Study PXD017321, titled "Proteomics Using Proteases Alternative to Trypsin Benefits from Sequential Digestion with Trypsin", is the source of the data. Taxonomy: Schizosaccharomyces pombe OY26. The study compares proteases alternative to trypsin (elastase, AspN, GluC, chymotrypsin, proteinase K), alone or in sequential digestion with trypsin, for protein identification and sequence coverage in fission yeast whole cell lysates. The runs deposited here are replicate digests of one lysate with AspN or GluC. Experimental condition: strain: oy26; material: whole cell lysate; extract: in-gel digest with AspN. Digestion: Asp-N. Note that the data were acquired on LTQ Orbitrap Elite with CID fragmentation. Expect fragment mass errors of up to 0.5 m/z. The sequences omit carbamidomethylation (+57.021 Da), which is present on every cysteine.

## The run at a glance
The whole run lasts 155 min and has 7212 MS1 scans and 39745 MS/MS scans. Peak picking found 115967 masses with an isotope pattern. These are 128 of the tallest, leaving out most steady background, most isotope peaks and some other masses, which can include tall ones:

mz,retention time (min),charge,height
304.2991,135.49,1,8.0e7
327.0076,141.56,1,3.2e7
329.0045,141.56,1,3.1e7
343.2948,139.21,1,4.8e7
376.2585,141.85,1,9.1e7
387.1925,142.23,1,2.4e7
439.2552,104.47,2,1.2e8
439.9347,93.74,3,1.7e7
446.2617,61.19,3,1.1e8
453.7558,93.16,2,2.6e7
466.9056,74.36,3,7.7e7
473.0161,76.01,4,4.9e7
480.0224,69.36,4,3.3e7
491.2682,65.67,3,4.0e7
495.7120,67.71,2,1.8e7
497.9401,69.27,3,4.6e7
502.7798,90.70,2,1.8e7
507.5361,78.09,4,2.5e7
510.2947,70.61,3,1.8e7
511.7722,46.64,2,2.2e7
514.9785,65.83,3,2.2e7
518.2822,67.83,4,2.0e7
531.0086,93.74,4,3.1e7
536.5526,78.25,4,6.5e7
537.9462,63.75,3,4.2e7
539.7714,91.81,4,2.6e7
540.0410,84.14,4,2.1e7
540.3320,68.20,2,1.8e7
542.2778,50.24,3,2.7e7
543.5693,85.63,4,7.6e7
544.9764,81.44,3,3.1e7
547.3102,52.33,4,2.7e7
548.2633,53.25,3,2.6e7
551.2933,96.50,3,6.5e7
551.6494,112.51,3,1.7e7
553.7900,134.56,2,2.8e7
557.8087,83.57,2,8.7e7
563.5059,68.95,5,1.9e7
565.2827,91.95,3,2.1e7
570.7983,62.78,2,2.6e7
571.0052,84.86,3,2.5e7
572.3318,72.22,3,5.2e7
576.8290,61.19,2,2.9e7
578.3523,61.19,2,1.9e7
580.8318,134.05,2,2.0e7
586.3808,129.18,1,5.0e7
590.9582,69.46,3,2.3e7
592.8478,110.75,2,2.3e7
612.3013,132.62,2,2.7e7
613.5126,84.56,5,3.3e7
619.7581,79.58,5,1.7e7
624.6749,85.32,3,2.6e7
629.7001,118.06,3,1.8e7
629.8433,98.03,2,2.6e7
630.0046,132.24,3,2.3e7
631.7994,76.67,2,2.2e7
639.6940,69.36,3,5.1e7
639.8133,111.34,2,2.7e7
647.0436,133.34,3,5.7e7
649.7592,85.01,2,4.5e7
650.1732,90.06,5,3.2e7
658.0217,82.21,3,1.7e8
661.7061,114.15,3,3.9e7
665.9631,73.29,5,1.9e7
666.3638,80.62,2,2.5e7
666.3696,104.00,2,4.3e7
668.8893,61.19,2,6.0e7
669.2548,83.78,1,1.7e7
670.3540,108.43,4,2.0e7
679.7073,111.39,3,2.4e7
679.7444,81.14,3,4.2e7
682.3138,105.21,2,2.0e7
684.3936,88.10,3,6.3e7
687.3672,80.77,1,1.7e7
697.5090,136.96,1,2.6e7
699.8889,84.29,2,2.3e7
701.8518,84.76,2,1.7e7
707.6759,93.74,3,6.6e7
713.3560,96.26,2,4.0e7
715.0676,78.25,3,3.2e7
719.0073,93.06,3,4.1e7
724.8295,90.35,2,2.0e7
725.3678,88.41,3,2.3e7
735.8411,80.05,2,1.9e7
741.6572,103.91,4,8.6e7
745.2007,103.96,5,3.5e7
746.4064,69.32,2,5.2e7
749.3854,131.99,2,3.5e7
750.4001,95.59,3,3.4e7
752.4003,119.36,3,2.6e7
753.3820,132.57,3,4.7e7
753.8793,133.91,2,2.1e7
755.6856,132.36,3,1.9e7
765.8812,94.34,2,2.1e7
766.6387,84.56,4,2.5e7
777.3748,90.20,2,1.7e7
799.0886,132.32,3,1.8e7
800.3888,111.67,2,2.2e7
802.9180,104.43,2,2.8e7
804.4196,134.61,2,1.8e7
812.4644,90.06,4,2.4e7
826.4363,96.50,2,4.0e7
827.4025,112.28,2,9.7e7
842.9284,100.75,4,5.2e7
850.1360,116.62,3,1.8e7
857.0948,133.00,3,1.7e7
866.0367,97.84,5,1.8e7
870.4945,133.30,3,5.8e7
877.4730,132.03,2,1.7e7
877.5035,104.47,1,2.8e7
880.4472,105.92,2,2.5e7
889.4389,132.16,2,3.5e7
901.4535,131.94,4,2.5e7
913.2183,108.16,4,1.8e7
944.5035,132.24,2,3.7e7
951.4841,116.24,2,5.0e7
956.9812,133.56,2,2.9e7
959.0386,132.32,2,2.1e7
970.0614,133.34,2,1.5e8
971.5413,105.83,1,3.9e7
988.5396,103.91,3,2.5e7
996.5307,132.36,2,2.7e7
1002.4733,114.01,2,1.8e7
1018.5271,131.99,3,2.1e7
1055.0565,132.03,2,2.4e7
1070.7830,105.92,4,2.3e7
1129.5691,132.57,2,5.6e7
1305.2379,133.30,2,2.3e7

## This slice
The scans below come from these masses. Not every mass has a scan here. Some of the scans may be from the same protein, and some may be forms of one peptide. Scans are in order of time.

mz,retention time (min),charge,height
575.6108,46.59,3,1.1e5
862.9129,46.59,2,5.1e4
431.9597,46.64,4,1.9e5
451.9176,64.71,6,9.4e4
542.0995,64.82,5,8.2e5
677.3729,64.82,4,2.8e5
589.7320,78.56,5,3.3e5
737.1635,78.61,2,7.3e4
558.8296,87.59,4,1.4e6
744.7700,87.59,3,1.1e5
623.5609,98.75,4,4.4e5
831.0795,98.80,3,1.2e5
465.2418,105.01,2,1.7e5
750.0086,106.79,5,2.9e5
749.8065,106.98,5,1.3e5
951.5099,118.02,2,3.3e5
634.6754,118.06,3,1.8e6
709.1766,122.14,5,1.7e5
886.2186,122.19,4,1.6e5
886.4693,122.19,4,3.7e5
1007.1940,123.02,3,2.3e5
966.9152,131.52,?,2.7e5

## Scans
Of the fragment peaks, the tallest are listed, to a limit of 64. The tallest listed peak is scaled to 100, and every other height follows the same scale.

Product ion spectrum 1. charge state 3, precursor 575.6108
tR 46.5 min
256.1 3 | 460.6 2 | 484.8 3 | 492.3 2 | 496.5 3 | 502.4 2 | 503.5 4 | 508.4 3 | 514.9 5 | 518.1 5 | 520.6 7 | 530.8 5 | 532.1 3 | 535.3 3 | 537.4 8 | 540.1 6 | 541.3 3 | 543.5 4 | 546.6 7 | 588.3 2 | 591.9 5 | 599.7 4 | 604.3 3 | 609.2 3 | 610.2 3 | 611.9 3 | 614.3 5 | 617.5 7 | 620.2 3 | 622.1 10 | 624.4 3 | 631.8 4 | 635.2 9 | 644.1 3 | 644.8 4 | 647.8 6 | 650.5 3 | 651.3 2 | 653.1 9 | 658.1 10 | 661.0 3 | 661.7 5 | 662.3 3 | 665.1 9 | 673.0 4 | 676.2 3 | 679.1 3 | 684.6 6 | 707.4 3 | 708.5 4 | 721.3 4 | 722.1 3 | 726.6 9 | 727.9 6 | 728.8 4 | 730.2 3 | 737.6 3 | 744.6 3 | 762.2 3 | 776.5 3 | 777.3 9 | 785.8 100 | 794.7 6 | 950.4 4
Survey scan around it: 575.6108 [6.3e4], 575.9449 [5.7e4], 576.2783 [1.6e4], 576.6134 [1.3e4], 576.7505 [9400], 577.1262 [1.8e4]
What it could be:
1. DSAFAKAYERGMNKH, confident, 99%
What each peak is:
mz,ion
537.4,y14+++
620.2,b6
653.1,y11++
726.6,y12++
785.8,b14++

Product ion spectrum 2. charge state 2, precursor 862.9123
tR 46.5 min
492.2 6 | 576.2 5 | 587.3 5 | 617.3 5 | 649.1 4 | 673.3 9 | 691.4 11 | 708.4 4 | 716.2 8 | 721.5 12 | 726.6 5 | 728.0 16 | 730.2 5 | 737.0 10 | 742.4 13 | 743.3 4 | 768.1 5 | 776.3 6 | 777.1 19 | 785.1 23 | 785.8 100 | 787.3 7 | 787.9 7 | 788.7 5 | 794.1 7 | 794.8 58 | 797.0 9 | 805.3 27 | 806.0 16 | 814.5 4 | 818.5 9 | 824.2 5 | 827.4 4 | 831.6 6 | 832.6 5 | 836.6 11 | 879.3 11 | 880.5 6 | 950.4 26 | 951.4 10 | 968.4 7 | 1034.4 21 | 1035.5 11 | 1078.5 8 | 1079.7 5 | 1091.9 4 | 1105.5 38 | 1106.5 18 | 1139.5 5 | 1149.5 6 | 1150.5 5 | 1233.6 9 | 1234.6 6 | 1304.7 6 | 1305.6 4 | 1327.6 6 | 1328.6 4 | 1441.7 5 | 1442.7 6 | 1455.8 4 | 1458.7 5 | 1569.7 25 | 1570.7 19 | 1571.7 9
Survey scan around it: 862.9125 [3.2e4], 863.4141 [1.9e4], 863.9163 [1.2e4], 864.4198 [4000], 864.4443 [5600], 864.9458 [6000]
What it could be:
1. DSAFAKAYERGMNKH, confident, 99%
What each peak is:
mz,ion
492.2,b5
617.3,y10++
673.3,b7-H2O
691.4,b7
721.5,b13++
726.6,y12++
742.4,y6
743.3,y6 13C
785.8,b14++
805.3,y14++
1034.4,y8
1035.5,y8 13C
1105.5,y9
1106.5,y9 13C
1139.5,b10
1233.6,y10
1234.6,y10 13C
1304.7,y11
1305.6,y11 13C
1327.6,b12
1328.6,b12 13C
1441.7,b13
1569.7,b14
1570.7,b14 13C

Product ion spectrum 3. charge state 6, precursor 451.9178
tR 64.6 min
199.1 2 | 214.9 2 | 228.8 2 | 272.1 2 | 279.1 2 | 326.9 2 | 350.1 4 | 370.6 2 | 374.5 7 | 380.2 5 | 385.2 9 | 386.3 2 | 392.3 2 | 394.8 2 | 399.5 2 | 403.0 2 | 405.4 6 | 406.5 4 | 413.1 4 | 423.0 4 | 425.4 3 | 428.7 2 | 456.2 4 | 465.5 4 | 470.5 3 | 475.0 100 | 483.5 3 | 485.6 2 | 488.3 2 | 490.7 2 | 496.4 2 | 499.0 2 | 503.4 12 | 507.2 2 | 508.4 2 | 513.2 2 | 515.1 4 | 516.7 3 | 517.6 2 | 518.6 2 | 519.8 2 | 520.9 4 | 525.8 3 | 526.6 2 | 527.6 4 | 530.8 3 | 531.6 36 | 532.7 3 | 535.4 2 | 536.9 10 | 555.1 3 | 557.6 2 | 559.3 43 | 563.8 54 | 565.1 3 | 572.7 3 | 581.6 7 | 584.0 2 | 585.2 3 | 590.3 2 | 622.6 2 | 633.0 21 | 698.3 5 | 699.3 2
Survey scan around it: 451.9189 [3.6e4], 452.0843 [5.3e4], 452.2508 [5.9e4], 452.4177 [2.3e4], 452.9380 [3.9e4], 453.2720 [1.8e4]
What it could be:
1. DRLAELIPEKQAEIKKFRAEHGQ, fairly confident, 90%
What each peak is:
mz,ion
272.1,b2
385.2,b3
386.3,b3 13C
456.2,b4
585.2,b5
633.0,y16+++
698.3,b6
699.3,b6 13C

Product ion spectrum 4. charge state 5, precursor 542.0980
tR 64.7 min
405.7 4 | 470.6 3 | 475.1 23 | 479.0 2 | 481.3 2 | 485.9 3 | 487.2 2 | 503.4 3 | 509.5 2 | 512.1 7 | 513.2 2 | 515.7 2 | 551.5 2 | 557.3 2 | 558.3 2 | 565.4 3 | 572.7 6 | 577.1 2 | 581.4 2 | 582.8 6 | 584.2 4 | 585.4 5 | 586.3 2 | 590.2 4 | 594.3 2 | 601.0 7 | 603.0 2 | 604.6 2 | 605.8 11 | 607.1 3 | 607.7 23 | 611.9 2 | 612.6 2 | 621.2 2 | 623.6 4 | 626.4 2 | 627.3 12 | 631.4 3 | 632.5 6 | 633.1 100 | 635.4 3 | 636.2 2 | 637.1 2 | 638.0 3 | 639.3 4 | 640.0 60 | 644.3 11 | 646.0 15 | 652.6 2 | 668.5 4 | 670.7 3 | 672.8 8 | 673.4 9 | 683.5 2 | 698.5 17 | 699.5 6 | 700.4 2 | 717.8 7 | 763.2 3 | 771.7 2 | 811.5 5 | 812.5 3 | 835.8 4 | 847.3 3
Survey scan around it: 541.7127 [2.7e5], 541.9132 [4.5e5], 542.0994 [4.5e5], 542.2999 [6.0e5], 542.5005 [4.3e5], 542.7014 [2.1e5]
Same neutral mass as scan 3, in a different charge state and at about the same time. Shared peaks include scan 3's b5, b6 and y16+++.
What it could be:
1. DRLAELIPEKQAEIKKFRAEHGQ, fairly confident, 90%
What each peak is:
mz,ion
585.4,b5
586.3,b5 13C
607.7,y10++
633.1,y16+++
698.5,b6
699.5,b6 13C
811.5,b7
812.5,b7 13C

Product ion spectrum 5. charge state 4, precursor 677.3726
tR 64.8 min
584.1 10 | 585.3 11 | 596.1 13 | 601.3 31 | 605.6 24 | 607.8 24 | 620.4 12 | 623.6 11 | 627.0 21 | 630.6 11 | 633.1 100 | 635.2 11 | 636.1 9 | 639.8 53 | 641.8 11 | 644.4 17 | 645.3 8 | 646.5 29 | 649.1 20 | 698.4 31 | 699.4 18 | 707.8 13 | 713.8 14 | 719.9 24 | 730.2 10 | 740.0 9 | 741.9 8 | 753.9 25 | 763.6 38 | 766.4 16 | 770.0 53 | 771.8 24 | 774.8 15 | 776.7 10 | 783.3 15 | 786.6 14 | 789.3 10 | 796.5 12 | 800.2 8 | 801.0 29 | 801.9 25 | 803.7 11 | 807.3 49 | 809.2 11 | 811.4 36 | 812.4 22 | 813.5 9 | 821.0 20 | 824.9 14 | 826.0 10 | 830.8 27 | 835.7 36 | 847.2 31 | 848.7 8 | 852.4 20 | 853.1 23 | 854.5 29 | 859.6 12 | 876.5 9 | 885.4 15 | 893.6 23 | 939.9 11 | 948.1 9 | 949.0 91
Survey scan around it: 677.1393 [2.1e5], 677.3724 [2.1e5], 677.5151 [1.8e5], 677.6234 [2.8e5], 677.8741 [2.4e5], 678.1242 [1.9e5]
Same neutral mass as scan 4, in a different charge state and at about the same time. The peaks in common include scan 4's b5, b6 and b7.
What it could be:
1. DRLAELIPEKQAEIKKFRAEHGQ, confident, 99%
What each peak is:
mz,ion
585.3,b5
698.4,b6
699.4,b6 13C
811.4,b7
812.4,b7 13C
835.7,y14++
949.0,y16++

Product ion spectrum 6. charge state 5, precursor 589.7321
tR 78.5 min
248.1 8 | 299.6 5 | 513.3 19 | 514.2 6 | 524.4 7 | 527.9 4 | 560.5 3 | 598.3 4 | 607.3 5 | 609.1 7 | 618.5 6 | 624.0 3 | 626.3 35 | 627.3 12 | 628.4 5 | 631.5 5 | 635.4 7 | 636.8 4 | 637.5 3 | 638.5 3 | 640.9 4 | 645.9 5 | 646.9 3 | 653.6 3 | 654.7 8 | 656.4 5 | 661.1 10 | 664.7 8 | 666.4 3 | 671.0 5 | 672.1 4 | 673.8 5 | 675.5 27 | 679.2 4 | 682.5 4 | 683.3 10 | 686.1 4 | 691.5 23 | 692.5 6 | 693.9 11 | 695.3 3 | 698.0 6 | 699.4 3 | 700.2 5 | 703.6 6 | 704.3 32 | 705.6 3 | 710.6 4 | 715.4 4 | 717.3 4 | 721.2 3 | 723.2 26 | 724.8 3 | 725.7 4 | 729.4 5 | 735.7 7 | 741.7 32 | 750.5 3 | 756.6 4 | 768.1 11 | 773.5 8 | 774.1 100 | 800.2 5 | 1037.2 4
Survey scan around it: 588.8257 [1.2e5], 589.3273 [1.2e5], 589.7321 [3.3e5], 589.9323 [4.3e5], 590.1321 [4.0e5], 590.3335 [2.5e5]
What it could be:
1. DRALGLPIERPKSFSTEALKKMVETK, confident, 99%
What each peak is:
mz,ion
248.1,y2
513.3,b5
514.2,b5 13C
607.3,y5
626.3,b6
627.3,b6 13C
661.1,y17+++
683.3,y12++
723.2,b7
741.7,y19+++
756.6,y13++
768.1,y20-H2O+++ or y20-NH3+++
774.1,y20+++

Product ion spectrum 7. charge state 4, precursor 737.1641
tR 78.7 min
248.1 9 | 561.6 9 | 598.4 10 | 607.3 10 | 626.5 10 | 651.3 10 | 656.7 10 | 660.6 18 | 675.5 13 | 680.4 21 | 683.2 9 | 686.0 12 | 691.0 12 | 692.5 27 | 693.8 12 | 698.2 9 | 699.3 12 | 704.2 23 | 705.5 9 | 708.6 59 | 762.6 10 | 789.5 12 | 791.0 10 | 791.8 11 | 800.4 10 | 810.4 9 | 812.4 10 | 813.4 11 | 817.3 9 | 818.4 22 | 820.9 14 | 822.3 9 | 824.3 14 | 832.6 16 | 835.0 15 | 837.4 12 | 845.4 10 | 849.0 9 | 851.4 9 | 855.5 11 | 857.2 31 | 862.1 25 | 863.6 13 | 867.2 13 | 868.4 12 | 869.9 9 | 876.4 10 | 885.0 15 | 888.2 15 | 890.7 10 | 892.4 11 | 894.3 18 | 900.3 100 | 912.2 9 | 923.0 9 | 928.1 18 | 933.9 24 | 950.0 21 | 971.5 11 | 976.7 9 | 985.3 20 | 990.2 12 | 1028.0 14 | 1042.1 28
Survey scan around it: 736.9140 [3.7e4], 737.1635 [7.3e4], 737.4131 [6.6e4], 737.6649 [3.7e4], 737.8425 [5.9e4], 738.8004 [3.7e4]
What it could be:
1. DRALGLPIERPKSFSTEALKKMVETK with an M+1 precursor, confident, 99%
What each peak is:
mz,ion
248.1,y2
607.3,y5
626.5,b6
705.5,b7-H2O
708.6,b13-H2O++
791.0,b14++ or y14-H2O++
857.2,b23+++
863.6,y7
885.0,b16++
900.3,b24+++
985.3,b18++

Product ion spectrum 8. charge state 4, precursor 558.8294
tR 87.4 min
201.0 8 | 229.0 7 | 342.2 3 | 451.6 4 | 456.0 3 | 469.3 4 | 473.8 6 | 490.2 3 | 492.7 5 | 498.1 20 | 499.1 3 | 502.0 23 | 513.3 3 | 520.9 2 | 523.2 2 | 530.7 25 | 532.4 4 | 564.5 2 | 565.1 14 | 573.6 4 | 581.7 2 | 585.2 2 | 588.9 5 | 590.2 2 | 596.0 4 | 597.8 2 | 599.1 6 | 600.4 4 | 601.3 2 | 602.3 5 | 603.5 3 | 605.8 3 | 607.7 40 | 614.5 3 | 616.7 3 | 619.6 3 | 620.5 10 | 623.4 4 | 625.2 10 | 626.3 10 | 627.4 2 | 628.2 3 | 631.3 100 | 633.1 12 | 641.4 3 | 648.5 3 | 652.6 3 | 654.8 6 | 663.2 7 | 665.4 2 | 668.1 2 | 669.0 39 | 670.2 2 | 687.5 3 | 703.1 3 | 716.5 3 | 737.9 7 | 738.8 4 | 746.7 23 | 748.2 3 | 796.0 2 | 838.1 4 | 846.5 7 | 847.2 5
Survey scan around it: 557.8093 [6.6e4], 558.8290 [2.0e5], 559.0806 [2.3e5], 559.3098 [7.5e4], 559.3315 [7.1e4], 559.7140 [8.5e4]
What it could be:
1. DLIAKTVPIAGRIYRNLYR, confident, 99%
What each peak is:
mz,ion
229.0,b2
342.2,b3
498.1,y12+++
565.1,y4 or y14+++
607.7,y15+++
625.2,b6-NH3 or y16-H2O+++
631.3,y16+++
669.0,y17+++
746.7,y12++

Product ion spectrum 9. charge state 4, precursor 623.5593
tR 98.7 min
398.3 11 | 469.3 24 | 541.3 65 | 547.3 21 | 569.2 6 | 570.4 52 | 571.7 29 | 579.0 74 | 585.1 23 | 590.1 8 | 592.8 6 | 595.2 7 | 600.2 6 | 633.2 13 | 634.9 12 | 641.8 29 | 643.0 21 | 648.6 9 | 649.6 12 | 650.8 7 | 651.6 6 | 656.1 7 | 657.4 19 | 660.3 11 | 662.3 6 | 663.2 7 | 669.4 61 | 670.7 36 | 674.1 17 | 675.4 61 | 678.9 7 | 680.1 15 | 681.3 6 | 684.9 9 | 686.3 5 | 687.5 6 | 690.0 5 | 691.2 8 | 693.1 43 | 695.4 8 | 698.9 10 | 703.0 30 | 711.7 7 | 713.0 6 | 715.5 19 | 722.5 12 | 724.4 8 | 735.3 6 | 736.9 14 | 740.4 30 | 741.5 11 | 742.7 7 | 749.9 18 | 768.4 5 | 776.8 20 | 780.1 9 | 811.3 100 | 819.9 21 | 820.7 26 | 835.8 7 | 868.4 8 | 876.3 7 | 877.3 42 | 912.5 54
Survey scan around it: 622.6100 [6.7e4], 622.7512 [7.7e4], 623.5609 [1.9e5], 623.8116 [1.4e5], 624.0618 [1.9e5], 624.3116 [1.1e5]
What it could be:
1. DRCPPTLHPMAQFSLAVTALEH, fairly confident, 90%
What each peak is:
mz,ion
398.3,y3
469.3,y4
570.4,y5
669.4,y6
675.4,b18+++
703.0,b12++
722.5,y7-H2O
740.4,y7
741.5,y7 13C
776.8,b13++
819.9,b14++

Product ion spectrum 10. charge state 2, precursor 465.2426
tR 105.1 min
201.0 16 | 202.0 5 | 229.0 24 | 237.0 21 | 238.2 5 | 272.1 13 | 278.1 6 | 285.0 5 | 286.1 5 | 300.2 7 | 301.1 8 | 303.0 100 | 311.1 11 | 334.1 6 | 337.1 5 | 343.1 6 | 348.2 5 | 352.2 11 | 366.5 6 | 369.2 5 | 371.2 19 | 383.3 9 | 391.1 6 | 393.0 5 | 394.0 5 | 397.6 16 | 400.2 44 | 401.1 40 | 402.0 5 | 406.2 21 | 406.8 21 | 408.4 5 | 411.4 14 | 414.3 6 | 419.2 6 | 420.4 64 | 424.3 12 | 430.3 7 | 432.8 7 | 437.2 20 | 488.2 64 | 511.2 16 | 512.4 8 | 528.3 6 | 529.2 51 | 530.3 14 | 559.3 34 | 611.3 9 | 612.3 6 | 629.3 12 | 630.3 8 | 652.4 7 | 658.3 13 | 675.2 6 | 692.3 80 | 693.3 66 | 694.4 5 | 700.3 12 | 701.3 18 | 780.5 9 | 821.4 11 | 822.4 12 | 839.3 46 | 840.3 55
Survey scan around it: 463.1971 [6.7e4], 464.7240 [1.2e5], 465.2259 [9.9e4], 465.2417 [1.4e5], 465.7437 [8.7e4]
What it could be:
1. DGVVAPIQM, fairly confident, 90%
What each peak is:
mz,ion
272.1,b3
278.1,y2
371.2,b4
391.1,y3
488.2,y4
559.3,y5
652.4,b7
658.3,y6
780.5,b8

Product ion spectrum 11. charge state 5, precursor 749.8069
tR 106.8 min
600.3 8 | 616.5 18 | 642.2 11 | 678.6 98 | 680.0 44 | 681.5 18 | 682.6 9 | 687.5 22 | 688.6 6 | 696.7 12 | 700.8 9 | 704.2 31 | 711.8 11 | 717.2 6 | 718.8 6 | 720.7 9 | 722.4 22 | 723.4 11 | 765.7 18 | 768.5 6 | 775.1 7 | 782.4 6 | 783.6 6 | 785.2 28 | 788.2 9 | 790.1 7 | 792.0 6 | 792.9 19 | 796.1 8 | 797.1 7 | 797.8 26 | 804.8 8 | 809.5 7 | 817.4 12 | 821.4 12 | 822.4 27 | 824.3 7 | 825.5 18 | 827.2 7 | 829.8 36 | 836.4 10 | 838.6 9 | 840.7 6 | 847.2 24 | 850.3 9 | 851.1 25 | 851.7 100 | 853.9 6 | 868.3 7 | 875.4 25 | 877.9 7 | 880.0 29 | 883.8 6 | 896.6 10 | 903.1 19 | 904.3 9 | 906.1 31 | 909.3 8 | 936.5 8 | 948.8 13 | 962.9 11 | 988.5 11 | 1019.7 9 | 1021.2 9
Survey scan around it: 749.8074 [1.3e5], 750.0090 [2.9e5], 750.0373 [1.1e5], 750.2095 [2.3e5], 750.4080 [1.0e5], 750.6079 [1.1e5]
What it could be:
1. DDLSEETIKSYLWKLLNSGRVVPGYGHAVLRKT, fairly confident, 90%
What each peak is:
mz,ion
616.5,y5
680.0,y19+++
687.5,y6
688.6,y6 13C
906.1,y17++
962.9,y18++

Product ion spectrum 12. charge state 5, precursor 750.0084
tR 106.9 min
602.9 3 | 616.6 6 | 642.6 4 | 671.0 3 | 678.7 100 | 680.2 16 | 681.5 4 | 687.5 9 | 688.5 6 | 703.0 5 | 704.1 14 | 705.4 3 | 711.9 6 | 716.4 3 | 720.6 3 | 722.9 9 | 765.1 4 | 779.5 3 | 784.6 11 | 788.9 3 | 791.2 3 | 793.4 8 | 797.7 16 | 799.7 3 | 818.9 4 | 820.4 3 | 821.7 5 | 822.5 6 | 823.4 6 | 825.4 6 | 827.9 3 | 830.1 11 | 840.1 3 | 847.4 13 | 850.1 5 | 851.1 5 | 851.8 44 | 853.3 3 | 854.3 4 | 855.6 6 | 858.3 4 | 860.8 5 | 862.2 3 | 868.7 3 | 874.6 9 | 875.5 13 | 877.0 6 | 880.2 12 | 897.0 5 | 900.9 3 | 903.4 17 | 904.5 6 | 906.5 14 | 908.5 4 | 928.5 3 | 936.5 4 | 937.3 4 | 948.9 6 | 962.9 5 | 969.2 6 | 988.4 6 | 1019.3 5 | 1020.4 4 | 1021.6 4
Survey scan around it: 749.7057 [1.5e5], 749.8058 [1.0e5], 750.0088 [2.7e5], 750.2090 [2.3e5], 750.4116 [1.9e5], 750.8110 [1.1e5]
What it could be:
1. DDLSEETIKSYLWKLLNSGRVVPGYGHAVLRKT with an M+1 precursor, fairly confident, 90%
What each peak is:
mz,ion
687.5,y6
784.6,y21+++
875.5,a8
903.4,b8
904.5,b8 13C
906.5,y17++

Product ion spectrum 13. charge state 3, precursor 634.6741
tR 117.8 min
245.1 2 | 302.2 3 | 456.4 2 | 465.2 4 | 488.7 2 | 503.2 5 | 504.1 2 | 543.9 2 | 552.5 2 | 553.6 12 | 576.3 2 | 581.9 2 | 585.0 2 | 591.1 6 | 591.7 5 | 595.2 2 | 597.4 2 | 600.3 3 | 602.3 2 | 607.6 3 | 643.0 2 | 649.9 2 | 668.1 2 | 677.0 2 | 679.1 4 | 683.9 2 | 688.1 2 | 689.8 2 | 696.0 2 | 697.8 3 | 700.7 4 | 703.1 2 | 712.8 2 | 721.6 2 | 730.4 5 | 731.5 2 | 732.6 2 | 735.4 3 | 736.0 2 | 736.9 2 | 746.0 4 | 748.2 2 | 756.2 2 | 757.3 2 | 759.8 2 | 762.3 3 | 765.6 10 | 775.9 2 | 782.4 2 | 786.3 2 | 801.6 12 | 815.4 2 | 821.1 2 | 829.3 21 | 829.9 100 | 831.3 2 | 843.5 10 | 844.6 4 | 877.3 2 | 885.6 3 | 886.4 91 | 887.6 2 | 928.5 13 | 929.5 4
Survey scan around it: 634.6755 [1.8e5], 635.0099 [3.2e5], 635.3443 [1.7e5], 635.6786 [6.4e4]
What it could be:
1. DWAARSQLPKFVEELI, confident, 99%
What each peak is:
mz,ion
302.2,b2
503.2,y4
504.1,y4 13C
553.6,b14+++
600.3,b5
815.4,b7
829.3,b14++
886.4,b15++
928.5,b8
929.5,b8 13C

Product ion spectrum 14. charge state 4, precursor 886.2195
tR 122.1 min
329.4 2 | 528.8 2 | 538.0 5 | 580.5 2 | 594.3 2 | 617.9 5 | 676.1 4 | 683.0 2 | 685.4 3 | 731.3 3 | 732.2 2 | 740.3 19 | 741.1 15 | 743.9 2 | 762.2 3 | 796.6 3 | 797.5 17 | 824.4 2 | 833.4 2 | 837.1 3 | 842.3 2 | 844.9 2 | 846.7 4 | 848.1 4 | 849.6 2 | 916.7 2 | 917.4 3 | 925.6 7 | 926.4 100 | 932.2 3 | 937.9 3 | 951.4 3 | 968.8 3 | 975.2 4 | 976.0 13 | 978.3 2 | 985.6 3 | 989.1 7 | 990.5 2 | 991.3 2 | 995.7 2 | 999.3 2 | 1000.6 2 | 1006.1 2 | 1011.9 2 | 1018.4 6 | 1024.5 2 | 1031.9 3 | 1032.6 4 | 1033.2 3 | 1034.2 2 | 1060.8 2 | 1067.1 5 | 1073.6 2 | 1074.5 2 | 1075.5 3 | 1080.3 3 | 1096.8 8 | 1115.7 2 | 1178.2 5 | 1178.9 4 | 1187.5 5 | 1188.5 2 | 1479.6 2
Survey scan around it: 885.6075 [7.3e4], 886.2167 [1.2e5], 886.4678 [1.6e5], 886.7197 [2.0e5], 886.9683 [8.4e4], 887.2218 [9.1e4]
What it could be:
1. DPMFQLVSRLYEIVPGVLTEHGKTKNPYPNV, fairly confident, 90%
What each peak is:
mz,ion
329.4,y3
538.0,b9++
594.3,b10++
676.1,b11++
685.4,y6-H2O
740.3,b12++
926.4,y17++
976.0,y18++
1074.5,b9
1080.3,b19++
1096.8,y20++
1178.2,y21++
1187.5,b10
1188.5,b10 13C

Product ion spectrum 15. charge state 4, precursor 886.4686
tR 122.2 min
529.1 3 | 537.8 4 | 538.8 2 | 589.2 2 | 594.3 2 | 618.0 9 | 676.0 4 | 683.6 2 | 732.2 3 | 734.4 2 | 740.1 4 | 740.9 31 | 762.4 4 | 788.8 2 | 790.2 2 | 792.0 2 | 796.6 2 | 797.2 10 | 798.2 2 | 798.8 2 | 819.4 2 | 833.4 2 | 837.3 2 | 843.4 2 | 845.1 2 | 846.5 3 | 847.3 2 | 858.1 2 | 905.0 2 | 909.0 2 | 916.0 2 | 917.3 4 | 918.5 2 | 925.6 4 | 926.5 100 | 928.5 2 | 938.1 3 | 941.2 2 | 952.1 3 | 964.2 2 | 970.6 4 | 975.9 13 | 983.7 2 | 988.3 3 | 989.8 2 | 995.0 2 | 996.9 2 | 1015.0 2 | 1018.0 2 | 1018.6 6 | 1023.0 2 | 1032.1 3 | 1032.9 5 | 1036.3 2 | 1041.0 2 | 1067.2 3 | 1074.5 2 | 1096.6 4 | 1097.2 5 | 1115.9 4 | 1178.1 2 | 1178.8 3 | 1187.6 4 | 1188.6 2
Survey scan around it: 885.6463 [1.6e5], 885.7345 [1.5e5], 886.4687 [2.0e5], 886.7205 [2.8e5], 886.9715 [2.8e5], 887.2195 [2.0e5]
What it could be:
1. DPMFQLVSRLYEIVPGVLTEHGKTKNPYPNV with an M+1 precursor, leaning, 70%
2. DPMFQLVSRLYEIVPGVLTEHGKTKN[Deamidated]PYPNV, doubtful, 15%
3. DPMFQLVSRLYEIVPGVLTEHGKTKNPYPN[Deamidated]V, doubtful, 5%
Either deamidation, or the instrument picked a heavier isotope.
What each peak is (first sequence):
mz,ion
618.0,y17+++
732.2,b6
797.2,b13++
926.5,y17++
975.9,y18++
1032.1,y19++
1096.6,y20++
1187.6,b10
1188.6,b10 13C

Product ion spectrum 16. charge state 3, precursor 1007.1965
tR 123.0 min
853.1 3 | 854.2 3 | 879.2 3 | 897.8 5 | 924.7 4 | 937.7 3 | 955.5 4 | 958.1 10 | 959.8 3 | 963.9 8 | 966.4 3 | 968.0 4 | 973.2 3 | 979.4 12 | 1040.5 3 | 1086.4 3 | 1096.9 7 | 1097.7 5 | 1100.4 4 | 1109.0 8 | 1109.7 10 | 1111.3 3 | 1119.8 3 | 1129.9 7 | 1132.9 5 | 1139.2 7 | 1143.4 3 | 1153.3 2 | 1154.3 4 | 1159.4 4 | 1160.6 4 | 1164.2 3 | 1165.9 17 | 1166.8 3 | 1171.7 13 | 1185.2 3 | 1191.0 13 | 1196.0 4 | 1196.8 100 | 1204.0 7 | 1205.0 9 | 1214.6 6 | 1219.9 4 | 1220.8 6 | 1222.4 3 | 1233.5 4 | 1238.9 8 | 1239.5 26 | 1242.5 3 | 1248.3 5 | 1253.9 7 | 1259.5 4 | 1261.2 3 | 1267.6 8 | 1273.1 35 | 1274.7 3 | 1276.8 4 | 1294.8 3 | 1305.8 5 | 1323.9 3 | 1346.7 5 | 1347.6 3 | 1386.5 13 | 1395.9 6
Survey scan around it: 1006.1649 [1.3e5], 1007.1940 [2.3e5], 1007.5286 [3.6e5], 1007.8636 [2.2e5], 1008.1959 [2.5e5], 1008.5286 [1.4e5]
What it could be:
1. DVIGEVTINQMYGGARGVRSLIWEGSVL, fairly confident, 90%
What each peak is:
mz,ion
963.9,b27+++
1109.0,b21++
1165.9,b22++
1386.5,b26-H2O++

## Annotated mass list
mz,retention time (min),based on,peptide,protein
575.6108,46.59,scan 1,DSAFAKAYERGMNKH,cit1
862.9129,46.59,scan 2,DSAFAKAYERGMNKH,cit1
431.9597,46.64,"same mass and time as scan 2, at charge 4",DSAFAKAYERGMNKH,cit1
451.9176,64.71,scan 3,DRLAELIPEKQAEIKKFRAEHGQ,cit1
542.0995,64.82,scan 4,DRLAELIPEKQAEIKKFRAEHGQ,cit1
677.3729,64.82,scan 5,DRLAELIPEKQAEIKKFRAEHGQ,cit1
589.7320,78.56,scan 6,DRALGLPIERPKSFSTEALKKMVETK,cit1
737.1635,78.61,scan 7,DRALGLPIERPKSFSTEALKKMVETK with an M+1 precursor,cit1
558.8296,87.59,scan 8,DLIAKTVPIAGRIYRNLYR,cit1
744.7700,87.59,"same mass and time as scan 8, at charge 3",DLIAKTVPIAGRIYRNLYR,cit1
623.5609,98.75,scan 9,DRCPPTLHPMAQFSLAVTALEH,cit1
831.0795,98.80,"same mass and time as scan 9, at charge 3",DRCPPTLHPMAQFSLAVTALEH,cit1
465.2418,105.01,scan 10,DGVVAPIQM,cit1
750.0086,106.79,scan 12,DDLSEETIKSYLWKLLNSGRVVPGYGHAVLRKT with an M+1 precursor,cit1
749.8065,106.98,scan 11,DDLSEETIKSYLWKLLNSGRVVPGYGHAVLRKT,cit1
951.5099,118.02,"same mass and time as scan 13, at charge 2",DWAARSQLPKFVEELI,cit1
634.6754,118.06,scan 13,DWAARSQLPKFVEELI,cit1
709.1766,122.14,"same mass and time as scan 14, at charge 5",DPMFQLVSRLYEIVPGVLTEHGKTKNPYPNV,cit1
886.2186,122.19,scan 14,DPMFQLVSRLYEIVPGVLTEHGKTKNPYPNV,cit1
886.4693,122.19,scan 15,DPMFQLVSRLYEIVPGVLTEHGKTKNPYPNV with an M+1 precursor (uncertain),cit1
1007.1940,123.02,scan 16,DVIGEVTINQMYGGARGVRSLIWEGSVL,cit1
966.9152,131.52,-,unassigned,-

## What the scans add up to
- Scans 1, 2, 3, 4, 5, 6, 7, 8, 9, 10, 11, 12, 13, 14, 15 and 16: 10 peptides of Probable citrate synthase, mitochondrial (cit1, Q10306). These scans cover residues 54-104, 159-211, 223-250, 340-372, 390-420 and 458-483 of its 483 residues.